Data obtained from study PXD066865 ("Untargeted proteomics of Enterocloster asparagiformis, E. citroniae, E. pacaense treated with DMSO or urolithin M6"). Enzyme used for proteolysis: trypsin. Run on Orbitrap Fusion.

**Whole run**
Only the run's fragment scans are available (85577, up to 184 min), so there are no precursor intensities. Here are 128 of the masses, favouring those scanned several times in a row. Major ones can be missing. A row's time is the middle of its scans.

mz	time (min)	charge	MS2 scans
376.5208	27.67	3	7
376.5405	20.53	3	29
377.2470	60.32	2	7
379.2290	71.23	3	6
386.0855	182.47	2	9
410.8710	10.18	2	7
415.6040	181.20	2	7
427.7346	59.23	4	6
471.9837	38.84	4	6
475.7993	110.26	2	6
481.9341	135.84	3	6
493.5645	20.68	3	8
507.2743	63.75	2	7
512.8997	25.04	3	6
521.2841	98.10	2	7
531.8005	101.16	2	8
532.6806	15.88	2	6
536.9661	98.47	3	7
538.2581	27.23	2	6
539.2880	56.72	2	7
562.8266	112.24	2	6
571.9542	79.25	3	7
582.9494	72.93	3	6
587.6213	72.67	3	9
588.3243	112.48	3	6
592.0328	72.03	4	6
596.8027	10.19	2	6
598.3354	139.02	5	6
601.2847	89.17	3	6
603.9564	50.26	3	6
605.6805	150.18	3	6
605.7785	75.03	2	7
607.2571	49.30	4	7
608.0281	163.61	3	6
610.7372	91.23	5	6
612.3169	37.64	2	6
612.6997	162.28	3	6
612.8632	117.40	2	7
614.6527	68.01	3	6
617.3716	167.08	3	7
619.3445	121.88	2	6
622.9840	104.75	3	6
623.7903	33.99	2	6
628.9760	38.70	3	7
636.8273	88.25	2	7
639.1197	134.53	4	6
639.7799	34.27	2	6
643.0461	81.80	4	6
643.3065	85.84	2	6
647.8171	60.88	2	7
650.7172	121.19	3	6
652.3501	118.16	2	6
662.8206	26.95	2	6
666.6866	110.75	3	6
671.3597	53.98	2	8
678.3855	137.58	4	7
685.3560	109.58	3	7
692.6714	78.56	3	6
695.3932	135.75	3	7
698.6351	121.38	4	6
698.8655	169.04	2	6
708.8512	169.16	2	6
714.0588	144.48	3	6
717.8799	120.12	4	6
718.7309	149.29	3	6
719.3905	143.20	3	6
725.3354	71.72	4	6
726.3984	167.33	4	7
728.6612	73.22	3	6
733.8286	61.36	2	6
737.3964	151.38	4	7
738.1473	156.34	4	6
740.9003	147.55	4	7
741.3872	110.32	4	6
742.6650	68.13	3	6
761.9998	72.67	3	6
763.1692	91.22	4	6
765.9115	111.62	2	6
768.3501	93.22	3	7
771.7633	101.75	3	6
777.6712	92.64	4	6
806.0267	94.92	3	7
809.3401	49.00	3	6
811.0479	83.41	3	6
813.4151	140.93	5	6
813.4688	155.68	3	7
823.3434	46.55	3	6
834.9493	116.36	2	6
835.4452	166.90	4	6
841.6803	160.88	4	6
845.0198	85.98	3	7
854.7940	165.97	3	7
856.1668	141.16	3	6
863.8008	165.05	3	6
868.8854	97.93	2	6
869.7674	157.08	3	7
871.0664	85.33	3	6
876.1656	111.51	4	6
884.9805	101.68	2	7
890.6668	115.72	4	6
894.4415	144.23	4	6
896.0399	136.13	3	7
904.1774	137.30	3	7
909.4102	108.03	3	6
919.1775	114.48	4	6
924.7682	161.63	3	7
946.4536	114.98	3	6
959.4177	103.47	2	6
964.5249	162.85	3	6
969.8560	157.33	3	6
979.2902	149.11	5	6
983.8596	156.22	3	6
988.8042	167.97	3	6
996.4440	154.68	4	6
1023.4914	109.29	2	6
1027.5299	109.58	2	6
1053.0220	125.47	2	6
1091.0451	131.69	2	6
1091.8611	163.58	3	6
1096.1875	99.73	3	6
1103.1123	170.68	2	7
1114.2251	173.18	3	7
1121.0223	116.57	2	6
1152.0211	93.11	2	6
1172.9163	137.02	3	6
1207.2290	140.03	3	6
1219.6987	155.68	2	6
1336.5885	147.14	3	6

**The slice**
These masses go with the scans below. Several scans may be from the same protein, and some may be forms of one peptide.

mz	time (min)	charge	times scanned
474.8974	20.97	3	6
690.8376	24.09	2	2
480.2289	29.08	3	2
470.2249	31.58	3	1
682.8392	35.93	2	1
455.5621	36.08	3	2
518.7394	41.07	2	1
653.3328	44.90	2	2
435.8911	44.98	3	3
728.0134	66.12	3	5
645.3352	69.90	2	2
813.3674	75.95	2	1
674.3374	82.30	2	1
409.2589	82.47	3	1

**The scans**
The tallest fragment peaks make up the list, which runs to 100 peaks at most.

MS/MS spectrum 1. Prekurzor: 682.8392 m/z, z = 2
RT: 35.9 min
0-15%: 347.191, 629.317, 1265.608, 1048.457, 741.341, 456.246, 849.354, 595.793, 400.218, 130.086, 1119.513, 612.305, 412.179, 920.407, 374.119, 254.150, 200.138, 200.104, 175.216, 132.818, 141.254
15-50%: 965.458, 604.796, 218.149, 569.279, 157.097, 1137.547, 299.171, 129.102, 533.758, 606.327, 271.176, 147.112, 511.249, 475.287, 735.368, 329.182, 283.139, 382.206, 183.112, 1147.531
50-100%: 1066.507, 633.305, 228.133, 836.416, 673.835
Leading candidate: VGAATETEMKEAK
Probability correct: 99%
Matched peaks:
- 1066.507: y9
- 633.305: y12++
- 228.133: b3
- 836.416: y7
- 673.835: prec-H2O++
- 965.458: y8
- 604.796: y11++
- 218.149: y2
- 569.279: y10++
- 157.097: b2
- 1137.547: y10
- 299.171: b4
- 129.102: a2
- 533.758: y9++
- 606.327: y5
- 271.176: a4
- 147.112: y1
- 511.249: b6-H2O
- 475.287: y4
- 735.368: y6
- 329.182: y3-H2O
- 382.206: b5-H2O
- 1147.531: b11
- 347.191: y3
- 1265.608: y12
- 741.341: b8-H2O
- 595.793: y11-H2O++
- 400.218: b5
- 130.086: y1-NH3
- 200.138: a3
- 200.104: internal GAA

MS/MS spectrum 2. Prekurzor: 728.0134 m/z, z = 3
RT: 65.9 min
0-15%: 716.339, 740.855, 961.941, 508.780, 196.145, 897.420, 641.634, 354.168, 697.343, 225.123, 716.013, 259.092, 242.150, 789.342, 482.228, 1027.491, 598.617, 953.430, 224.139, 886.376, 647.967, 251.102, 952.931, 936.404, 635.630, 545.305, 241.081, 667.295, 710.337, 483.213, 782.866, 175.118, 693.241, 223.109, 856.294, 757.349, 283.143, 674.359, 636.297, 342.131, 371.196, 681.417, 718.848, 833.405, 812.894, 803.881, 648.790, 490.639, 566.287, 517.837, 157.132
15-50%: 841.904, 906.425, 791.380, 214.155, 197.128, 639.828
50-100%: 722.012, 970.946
Leading candidate: QIEETTSDFDREK[Carboxymethyl]LQER
Probability correct: 70%
Matched peaks:
- 722.012: prec-H2O+++
- 970.946: y15++
- 841.904: y13++
- 906.425: y14++
- 791.380: y12++
- 214.155: a2
- 639.828: y9++
- 740.855: y11++
- 961.941: y15-H2O++
- 508.780: y7++
- 897.420: y14-H2O++
- 354.168: b3-NH3
- 697.343: y10++
- 225.123: b2-NH3
- 259.092: internal EE
- 242.150: b2
- 482.228: b4-H2O
- 1027.491: y16++
- 224.139: b2-H2O
- 886.376: b8-H2O
- 545.305: y4
- 241.081: internal EE-H2O
- 483.213: b4-NH3
- 782.866: y12-NH3++
- 175.118: y1
- 371.196: b3
- 566.287: y8++

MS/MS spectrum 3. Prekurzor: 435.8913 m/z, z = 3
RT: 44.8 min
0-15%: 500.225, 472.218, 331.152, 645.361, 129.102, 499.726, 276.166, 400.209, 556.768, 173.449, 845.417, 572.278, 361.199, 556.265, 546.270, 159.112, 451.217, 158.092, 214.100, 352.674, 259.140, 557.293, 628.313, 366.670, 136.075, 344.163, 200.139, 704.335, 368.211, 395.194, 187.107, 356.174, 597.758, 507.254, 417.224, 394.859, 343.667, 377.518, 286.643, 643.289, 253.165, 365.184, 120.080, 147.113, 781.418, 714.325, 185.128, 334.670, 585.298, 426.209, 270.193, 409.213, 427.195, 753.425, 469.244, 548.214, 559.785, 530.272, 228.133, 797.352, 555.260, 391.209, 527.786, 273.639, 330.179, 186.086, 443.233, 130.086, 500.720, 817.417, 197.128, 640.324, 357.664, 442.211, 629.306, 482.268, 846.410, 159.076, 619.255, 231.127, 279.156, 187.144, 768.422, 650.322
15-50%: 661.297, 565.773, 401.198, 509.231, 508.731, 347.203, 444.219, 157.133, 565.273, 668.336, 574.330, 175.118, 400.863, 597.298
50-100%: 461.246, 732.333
Leading candidate: LRM[Oxidation]EDALNATR
Probability correct: 99%
Matched peaks:
- 461.246: y4
- 732.333: b6
- 661.297: b5
- 347.203: y3
- 444.219: y4-NH3
- 157.133: internal AL-CO
- 668.336: b6-CH4SO
- 574.330: y5
- 175.118: y1
- 597.298: b5-CH4SO
- 331.152: b5++
- 645.361: y6
- 276.166: y2
- 845.417: b7
- 546.270: b4
- 158.092: y1-NH3
- 259.140: y2-NH3
- 366.670: b6++
- 200.139: internal LN-CO
- 704.335: a6
- 417.224: b3
- 643.289: b5-H2O
- 253.165: b2-NH3
- 781.418: b7-CH4SO
- 714.325: b6-H2O
- 185.128: internal AL
- 270.193: b2
- 548.214: internal RM[Oxidation]ED
- 228.133: internal LN
- 273.639: b4++
- 330.179: y3-NH3
- 186.086: internal NA
- 443.233: y4-H2O
- 817.417: a7
- 357.664: b6-H2O++
- 482.268: b4-CH4SO
- 231.127: y4++
- 279.156: y5-NH3++

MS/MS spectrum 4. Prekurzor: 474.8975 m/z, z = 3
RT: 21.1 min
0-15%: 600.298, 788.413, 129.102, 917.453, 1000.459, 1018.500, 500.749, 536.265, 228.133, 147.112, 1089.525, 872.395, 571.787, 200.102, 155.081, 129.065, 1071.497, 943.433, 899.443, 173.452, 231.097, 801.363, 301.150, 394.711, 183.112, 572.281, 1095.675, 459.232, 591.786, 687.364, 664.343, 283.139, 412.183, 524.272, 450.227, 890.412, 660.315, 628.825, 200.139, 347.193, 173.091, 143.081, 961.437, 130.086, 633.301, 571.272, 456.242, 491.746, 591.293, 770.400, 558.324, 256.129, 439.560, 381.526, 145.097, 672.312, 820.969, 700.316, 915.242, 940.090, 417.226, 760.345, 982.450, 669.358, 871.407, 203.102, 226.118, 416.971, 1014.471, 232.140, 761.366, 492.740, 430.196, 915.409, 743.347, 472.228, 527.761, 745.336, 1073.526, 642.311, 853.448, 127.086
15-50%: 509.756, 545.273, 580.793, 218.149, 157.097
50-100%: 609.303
Leading candidate: unassigned

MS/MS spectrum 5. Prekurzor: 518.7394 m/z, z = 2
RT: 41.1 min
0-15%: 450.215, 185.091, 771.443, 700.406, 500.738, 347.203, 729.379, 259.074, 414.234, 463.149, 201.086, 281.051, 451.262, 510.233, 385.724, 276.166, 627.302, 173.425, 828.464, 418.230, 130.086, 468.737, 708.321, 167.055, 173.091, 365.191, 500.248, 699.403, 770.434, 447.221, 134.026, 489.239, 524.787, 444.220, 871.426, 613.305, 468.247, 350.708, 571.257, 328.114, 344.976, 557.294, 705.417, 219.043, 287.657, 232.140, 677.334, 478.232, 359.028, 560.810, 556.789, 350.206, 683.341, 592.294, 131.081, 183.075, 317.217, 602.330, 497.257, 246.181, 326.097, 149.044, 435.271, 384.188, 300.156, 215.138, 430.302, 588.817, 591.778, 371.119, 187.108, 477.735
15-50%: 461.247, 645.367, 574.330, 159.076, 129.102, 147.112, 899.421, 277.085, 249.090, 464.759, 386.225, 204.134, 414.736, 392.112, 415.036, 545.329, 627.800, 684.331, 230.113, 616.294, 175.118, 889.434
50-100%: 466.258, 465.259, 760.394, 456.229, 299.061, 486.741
Against scan 3, the neutral mass is about 269.19 Da lighter. The peaks in common include scan 3's y1, y2, y3, y4, y5 and y6. Moved by the same mass: that scan's b4 to 277.085 (b2 here), b5 to 392.112 (b3 here), b6 to 463.149 (b4 here).
Leading candidate: M[Oxidation]EDALNATR
Probability correct: 99%
Matched peaks:
- 760.394: y7
- 486.741: prec-CH4SO++
- 461.247: y4
- 645.367: y6
- 574.330: y5
- 277.085: b2
- 249.090: a2
- 392.112: b3
- 175.118: y1
- 889.434: y8
- 347.203: y3
- 259.074: b2-H2O
- 463.149: b4
- 276.166: y2
- 444.220: y4-NH3
- 871.426: y8-H2O
- 328.114: b3-CH4SO
- 300.156: internal DAL

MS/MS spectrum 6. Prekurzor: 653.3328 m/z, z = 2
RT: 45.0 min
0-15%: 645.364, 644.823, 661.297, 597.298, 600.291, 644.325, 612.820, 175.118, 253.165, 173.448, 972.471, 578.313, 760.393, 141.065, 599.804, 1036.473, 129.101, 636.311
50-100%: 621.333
The same neutral mass as scan 3, in a different charge state and at about the same time. Recurring here: scan 3's b5, y1 and y6.
Leading candidate: LRM[Oxidation]EDALNATR
Probability correct: 90%
Matched peaks:
- 621.333: prec-CH4SO++
- 645.364: y6
- 644.823: prec-NH3++
- 661.297: b5
- 597.298: b5-CH4SO
- 644.325: prec-H2O++
- 175.118: y1
- 253.165: b2-NH3
- 972.471: y9-CH4SO
- 760.393: y7
- 1036.473: y9

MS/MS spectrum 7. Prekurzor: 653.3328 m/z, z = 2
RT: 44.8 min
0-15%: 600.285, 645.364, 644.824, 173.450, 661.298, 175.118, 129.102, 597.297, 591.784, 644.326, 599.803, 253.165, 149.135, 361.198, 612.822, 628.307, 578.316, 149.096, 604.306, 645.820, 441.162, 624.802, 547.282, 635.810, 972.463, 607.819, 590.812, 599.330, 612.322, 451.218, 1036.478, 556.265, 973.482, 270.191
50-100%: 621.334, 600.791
The same precursor as scan 6 and at about the same time. The peaks in common include that scan's b5, y1, y6 and y9.
Leading candidate: LRM[Oxidation]EDALNATR
Probability correct: 90%
Matched peaks:
- 621.334: prec-CH4SO++
- 645.364: y6
- 661.298: b5
- 175.118: y1
- 597.297: b5-CH4SO
- 644.326: prec-H2O++
- 253.165: b2-NH3
- 972.463: y9-CH4SO
- 1036.478: y9
- 270.191: b2

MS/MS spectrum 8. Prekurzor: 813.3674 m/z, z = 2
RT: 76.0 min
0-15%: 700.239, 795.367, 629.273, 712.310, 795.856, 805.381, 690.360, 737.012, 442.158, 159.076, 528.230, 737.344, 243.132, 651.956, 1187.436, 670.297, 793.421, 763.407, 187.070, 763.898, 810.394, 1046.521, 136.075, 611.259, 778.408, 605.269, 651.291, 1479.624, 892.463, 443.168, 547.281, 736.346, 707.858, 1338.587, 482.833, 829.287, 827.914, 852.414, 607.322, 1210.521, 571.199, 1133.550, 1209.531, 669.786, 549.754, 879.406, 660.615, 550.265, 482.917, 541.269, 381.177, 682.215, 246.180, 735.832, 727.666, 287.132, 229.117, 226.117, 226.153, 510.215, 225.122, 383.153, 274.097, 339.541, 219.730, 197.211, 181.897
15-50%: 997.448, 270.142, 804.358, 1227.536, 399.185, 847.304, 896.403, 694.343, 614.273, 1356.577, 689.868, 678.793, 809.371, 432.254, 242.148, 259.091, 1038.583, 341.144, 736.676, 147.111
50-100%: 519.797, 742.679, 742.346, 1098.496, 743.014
Leading candidate: [Formyl]-QIEETTSDFDREK
Probability correct: 90%
Matched peaks:
- 1098.496: y9
- 997.448: y8
- 270.142: b2
- 804.358: prec-H2O++
- 1227.536: y10
- 399.185: b3
- 896.403: y7
- 694.343: y5
- 614.273: y10++
- 1356.577: y11
- 678.793: y11++
- 809.371: y6
- 432.254: y3
- 242.148: a2
- 259.091: internal EE
- 147.111: y1
- 629.273: b5
- 712.310: b6-H2O
- 528.230: b4
- 243.132: internal IE
- 611.259: b5-H2O
- 605.269: y10-H2O++
- 1479.624: b12
- 547.281: y4
- 1210.521: y10-NH3
- 1209.531: y10-H2O
- 669.786: y11-H2O++
- 549.754: y9++
- 381.177: b3-H2O
- 510.215: b4-H2O
- 225.122: internal IE-H2O

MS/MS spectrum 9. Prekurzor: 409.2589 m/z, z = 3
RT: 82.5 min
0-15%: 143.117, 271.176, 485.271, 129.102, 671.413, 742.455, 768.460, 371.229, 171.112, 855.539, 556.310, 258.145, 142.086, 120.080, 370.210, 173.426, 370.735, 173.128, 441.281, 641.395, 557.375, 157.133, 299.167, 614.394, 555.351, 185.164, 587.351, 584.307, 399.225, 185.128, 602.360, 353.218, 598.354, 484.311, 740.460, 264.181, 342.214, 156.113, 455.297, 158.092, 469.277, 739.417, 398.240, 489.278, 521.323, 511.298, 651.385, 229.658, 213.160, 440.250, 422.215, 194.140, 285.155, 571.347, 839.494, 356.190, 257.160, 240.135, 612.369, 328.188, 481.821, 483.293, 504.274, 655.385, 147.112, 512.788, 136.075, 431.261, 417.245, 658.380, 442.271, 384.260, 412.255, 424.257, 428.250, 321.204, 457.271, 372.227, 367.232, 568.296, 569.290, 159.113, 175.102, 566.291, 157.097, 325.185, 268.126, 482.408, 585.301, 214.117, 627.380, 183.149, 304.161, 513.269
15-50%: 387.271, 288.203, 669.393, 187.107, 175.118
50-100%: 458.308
Leading candidate: LAK[Carboxymethyl]LAGGVAVIR
Probability correct: 75%
Matched peaks:
- 458.308: y4
- 387.271: y3
- 288.203: y2
- 669.393: b7
- 175.118: y1
- 143.117: internal VA-CO
- 271.176: y2-NH3
- 129.102: internal GV-CO
- 671.413: y7
- 742.455: y8
- 768.460: b8
- 371.229: b3
- 171.112: internal VA
- 855.539: y9
- 258.145: internal AK[Carboxymethyl]
- 441.281: y4-NH3
- 641.395: a7
- 557.375: y5
- 157.133: a2
- 614.394: y6
- 555.351: b5
- 185.164: internal VI-CO
- 185.128: b2
- 353.218: b3-H2O
- 484.311: b4
- 740.460: a8
- 158.092: y1-NH3
- 521.323: y10++
- 651.385: b7-H2O
- 229.658: y4++
- 213.160: internal VI
- 194.140: y3++
- 285.155: internal AGGV
- 839.494: b9
- 612.369: b6
- 428.250: internal K[Carboxymethyl]LAG
- 157.097: internal GV
- 214.117: internal GGV

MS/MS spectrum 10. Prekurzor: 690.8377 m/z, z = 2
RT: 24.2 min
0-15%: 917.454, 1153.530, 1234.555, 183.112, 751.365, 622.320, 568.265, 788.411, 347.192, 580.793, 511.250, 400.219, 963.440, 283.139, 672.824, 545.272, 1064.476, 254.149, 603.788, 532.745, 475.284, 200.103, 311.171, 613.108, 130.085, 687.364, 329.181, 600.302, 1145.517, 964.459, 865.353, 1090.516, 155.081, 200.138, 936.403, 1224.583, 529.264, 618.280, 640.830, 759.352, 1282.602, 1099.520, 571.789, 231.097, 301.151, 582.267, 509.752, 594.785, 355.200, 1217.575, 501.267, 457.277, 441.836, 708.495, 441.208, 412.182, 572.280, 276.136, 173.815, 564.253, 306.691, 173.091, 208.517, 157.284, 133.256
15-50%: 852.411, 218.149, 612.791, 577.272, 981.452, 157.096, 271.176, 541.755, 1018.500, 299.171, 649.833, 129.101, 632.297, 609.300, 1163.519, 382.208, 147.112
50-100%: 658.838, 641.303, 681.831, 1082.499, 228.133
Compared with scan 1, this peptide measures about 16.00 Da heavier. Shared peaks include that scan's b2, b3, b4, b5, y1, y2, y3 and y4. Moved by the same mass: that scan's b11 to 1163.519, y5 to 622.320, y6 to 751.365, y7 to 852.411, y8 to 981.452.
Leading candidate: VGAATETEM[Oxidation]KEAK
Probability correct: 99%
Matched peaks:
- 658.838: prec-CH4SO++
- 641.303: y12++
- 681.831: prec-H2O++
- 1082.499: y9
- 228.133: b3
- 852.411: y7
- 218.149: y2
- 612.791: y11++
- 577.272: y10++
- 981.452: y8
- 157.096: b2
- 271.176: a4
- 541.755: y9++
- 1018.500: y9-CH4SO
- 299.171: b4
- 129.101: a2
- 632.297: y12-H2O++
- 609.300: y12-CH4SO++
- 1163.519: b11
- 382.208: b5-H2O
- 147.112: y1
- 917.454: y8-CH4SO
- 1153.530: y10
- 1234.555: b12
- 751.365: y6
- 622.320: y5
- 568.265: y10-H2O++
- 788.411: y7-CH4SO
- 347.192: y3
- 580.793: y11-CH4SO++
- 511.250: b6-H2O
- 400.219: b5
- 963.440: y8-H2O
- 545.272: y10-CH4SO++
- 1064.476: y9-H2O
- 603.788: y11-H2O++
- 532.745: y9-H2O++
- 475.284: y4
- 200.103: internal GAA
- 130.085: y1-NH3
- 687.364: y6-CH4SO
- 329.181: y3-H2O
- 1145.517: b11-H2O
- 155.081: internal AT-H2O
- 200.138: a3
- 1224.583: y11
- 529.264: b6
- 759.352: b8
- 1099.520: b11-CH4SO
- 231.097: internal TE
- 301.151: internal GAAT
- 582.267: b11++
- 509.752: y9-CH4SO++
- 501.267: a6
- 457.277: y4-H2O
- 276.136: internal M[Oxidation]K
- 173.091: internal AT

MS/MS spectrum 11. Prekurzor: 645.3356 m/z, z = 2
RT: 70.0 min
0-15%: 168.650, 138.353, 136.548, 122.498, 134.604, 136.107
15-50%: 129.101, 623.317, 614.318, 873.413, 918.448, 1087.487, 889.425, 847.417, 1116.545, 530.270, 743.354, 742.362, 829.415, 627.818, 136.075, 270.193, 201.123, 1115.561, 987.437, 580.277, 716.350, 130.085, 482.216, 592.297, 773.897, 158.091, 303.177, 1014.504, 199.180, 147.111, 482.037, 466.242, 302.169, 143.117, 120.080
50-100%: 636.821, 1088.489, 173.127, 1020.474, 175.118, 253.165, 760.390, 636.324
Compared with scan 6, the neutral mass is about 15.99 Da lighter. The peaks in common include scan 6's y1 and y7. Moved by the same mass: that scan's y9 to 1020.474.
Leading candidate: LRMEDALNATR
Probability correct: 99%
Matched peaks:
- 636.821: prec-NH3++
- 1020.474: y9
- 175.118: y1
- 253.165: b2-NH3
- 760.390: y7
- 636.324: prec-H2O++
- 889.425: y8
- 530.270: b4
- 743.354: y7-NH3
- 829.415: b7
- 270.193: b2
- 1115.561: b10
- 580.277: y10-NH3++
- 716.350: b6
- 158.091: y1-NH3
- 1014.504: b9

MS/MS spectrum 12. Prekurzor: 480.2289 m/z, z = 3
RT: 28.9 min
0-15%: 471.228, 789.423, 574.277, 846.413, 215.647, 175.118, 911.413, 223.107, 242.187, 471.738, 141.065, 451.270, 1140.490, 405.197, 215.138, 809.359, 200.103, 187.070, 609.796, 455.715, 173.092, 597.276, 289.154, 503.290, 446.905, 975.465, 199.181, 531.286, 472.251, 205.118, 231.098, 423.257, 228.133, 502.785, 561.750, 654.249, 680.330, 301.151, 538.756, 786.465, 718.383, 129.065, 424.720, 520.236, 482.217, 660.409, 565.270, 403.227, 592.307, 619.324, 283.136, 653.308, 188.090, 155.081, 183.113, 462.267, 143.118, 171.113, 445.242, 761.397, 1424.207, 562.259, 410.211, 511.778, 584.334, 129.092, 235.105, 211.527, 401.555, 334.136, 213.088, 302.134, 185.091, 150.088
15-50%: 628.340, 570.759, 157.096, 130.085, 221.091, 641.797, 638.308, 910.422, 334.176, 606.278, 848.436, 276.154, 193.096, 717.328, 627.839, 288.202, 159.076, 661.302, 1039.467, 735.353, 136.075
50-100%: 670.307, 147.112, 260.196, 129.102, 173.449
Leading candidate: no reliable match

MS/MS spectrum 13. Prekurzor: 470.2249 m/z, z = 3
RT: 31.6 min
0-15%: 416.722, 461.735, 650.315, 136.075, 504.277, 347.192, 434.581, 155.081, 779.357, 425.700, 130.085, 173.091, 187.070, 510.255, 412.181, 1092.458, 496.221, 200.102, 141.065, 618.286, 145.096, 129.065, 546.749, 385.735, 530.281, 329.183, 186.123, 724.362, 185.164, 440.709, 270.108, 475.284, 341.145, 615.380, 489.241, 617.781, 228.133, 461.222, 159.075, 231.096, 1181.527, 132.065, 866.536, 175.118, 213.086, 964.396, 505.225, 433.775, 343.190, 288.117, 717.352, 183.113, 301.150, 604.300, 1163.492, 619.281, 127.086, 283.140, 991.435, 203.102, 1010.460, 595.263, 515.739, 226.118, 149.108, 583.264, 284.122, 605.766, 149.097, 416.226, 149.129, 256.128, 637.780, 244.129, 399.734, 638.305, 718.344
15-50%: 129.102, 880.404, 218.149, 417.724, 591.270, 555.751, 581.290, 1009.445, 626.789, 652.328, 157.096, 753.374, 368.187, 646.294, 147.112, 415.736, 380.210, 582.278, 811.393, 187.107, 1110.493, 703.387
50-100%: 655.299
Relative to scan 10, the neutral mass is about 27.99 Da heavier. Recurring here: scan 10's b2, b3, y1, y2, y3 and y4. Moved by the same mass, divided by the ion's charge: that scan's y7 to 880.404, y8 to 1009.445, y9 to 1110.493, y9++ to 555.751, y10 to 1181.527.
Leading candidate: VGAATET[Formyl]EM[Oxidation]KEAK
Probability correct: 70%
Matched peaks:
- 655.299: y12++
- 129.102: a2
- 880.404: y7
- 218.149: y2
- 591.270: y10++
- 555.751: y9++
- 1009.445: y8
- 626.789: y11++
- 157.096: b2
- 646.294: y12-H2O++
- 147.112: y1
- 1110.493: y9
- 347.192: y3
- 155.081: internal AT-H2O
- 130.085: y1-NH3
- 173.091: internal AT
- 496.221: y8-H2O++
- 200.102: internal GAA
- 618.286: y11-H2O++ iso1
- 145.096: internal AT-CO
- 129.065: internal GA
- 546.749: y9-H2O++
- 329.183: y3-H2O
- 440.709: y7++
- 475.284: y4
- 617.781: y11-H2O++
- 228.133: b3
- 231.096: internal TE
- 1181.527: y10
- 213.086: internal TE-H2O
- 505.225: y8++
- 301.150: internal GAAT
- 991.435: y8-H2O
- 203.102: internal TE-CO
- 226.118: internal AAT-H2O
- 244.129: internal AAT

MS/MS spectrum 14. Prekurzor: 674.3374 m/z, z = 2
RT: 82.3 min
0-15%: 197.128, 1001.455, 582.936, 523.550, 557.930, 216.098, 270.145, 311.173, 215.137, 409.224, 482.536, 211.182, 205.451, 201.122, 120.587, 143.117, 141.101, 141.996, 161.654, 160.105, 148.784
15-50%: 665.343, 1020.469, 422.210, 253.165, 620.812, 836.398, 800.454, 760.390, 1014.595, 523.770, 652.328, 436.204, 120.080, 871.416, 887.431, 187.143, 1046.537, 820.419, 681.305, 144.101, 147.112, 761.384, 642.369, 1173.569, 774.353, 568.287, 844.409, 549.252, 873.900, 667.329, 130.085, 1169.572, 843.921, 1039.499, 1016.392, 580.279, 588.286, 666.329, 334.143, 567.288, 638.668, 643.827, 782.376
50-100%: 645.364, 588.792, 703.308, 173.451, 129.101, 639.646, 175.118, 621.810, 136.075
Leading candidate: unassigned

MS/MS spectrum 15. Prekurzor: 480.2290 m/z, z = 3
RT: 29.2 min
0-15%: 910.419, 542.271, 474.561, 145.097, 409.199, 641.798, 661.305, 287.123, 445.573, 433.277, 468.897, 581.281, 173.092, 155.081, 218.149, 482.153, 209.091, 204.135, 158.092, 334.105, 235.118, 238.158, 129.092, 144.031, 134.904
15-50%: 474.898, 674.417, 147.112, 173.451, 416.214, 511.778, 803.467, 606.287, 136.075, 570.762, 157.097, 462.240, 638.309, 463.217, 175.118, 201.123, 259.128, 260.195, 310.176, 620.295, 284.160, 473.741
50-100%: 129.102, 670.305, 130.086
Compared with scan 10, the neutral mass is about 58.00 Da heavier. Shared peaks include that scan's b2, y1 and y2. Shifted by that mass, divided by the ion's charge: scan 10's y7 to 910.419, y9++ to 570.762, y10++ to 606.287, y11++ to 641.798, y12++ to 670.305.
Leading candidate: VGAATETEM[Oxidation]K[Carboxymethyl]EAK
Probability correct: 70%
Matched peaks:
- 129.102: a2
- 670.305: y12++
- 130.086: y1-NH3
- 147.112: y1
- 606.287: y10++
- 570.762: y9++
- 157.097: b2
- 638.309: y12-CH4SO++
- 201.123: y2-NH3
- 910.419: y7
- 474.561: prec-NH3+++
- 145.097: internal AT-CO
- 641.798: y11++
- 661.305: y12-H2O++
- 173.092: internal AT
- 155.081: internal AT-H2O
- 218.149: y2

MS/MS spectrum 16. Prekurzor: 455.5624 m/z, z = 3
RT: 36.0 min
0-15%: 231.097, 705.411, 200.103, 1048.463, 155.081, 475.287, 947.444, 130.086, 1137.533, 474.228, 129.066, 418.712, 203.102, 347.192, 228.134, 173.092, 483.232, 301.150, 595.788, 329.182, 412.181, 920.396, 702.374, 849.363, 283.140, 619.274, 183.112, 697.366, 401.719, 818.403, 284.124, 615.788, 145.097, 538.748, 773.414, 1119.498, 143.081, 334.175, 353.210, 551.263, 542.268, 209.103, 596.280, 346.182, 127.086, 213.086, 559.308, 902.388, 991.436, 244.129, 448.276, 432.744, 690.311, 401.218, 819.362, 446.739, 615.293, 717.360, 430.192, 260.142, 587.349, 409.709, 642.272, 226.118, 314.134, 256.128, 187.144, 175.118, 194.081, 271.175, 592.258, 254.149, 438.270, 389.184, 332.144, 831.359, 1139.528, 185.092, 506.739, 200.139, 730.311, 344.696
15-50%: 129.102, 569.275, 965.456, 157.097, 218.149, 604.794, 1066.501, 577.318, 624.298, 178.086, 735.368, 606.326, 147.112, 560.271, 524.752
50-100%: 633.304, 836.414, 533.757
Same neutral mass as scan 1, in a different charge state and at about the same time. Shared peaks include that scan's y7, y8, y9, y9++, y10, y10++, y11++ and y12++.
Leading candidate: VGAATETEMKEAK
Probability correct: 99%
Matched peaks:
- 633.304: y12++
- 836.414: y7
- 533.757: y9++
- 129.102: a2
- 569.275: y10++
- 965.456: y8
- 157.097: b2
- 218.149: y2
- 604.794: y11++
- 1066.501: y9
- 624.298: y12-H2O++
- 735.368: y6
- 606.326: y5
- 147.112: y1
- 560.271: y10-H2O++
- 524.752: y9-H2O++
- 231.097: internal TE
- 200.103: internal GAA
- 155.081: internal AT-H2O
- 475.287: y4
- 947.444: y8-H2O
- 130.086: y1-NH3
- 1137.533: y10
- 474.228: y8-H2O++
- 129.066: internal GA
- 418.712: y7++
- 203.102: internal TE-CO
- 347.192: y3
- 228.134: b3
- 173.092: internal AT
- 483.232: y8++
- 301.150: internal GAAT
- 595.788: y11-H2O++
- 329.182: y3-H2O
- 818.403: y7-H2O
- 145.097: internal AT-CO
- 143.081: internal AA
- 596.280: y11-NH3++
- 213.086: internal TE-H2O
- 244.129: internal AAT
- 717.360: y6-H2O
- 260.142: internal MK
- 409.709: y7-H2O++
- 226.118: internal AAT-H2O
- 314.134: internal TET-H2O
- 389.184: internal EMK
- 332.144: internal TET
- 200.139: a3

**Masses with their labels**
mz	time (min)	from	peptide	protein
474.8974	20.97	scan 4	unlabelled	-
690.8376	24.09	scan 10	VGAATETEM[Oxidation]KEAK	groL
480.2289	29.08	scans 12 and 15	VGAATETEM[Oxidation]K[Carboxymethyl]EAK (uncertain)	groL, if the peptide is right
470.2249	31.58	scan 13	VGAATET[Formyl]EM[Oxidation]KEAK (uncertain)	groL, if the peptide is right
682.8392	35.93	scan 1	VGAATETEMKEAK	groL
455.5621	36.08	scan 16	VGAATETEMKEAK	groL
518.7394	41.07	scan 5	M[Oxidation]EDALNATR	groL
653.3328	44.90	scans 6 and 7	LRM[Oxidation]EDALNATR	groL
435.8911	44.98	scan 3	LRM[Oxidation]EDALNATR	groL
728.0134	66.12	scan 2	QIEETTSDFDREK[Carboxymethyl]LQER (uncertain)	groL, if the peptide is right
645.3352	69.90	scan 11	LRMEDALNATR	groL
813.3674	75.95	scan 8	[Formyl]-QIEETTSDFDREK	groL
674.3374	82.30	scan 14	unlabelled	-
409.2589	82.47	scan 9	LAK[Carboxymethyl]LAGGVAVIR (uncertain)	groL, if the peptide is right

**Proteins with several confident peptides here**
- Scans 1, 3, 5, 6, 7, 8, 10, 11 and 16: 4 peptides of Chaperonin GroEL (groL, A0A3E2VRF1, Enterocloster citroniae). These scans cover residues 350-362 and 379-402 of its 540 residues. Scans 2, 9, 13 and 15 may belong here too.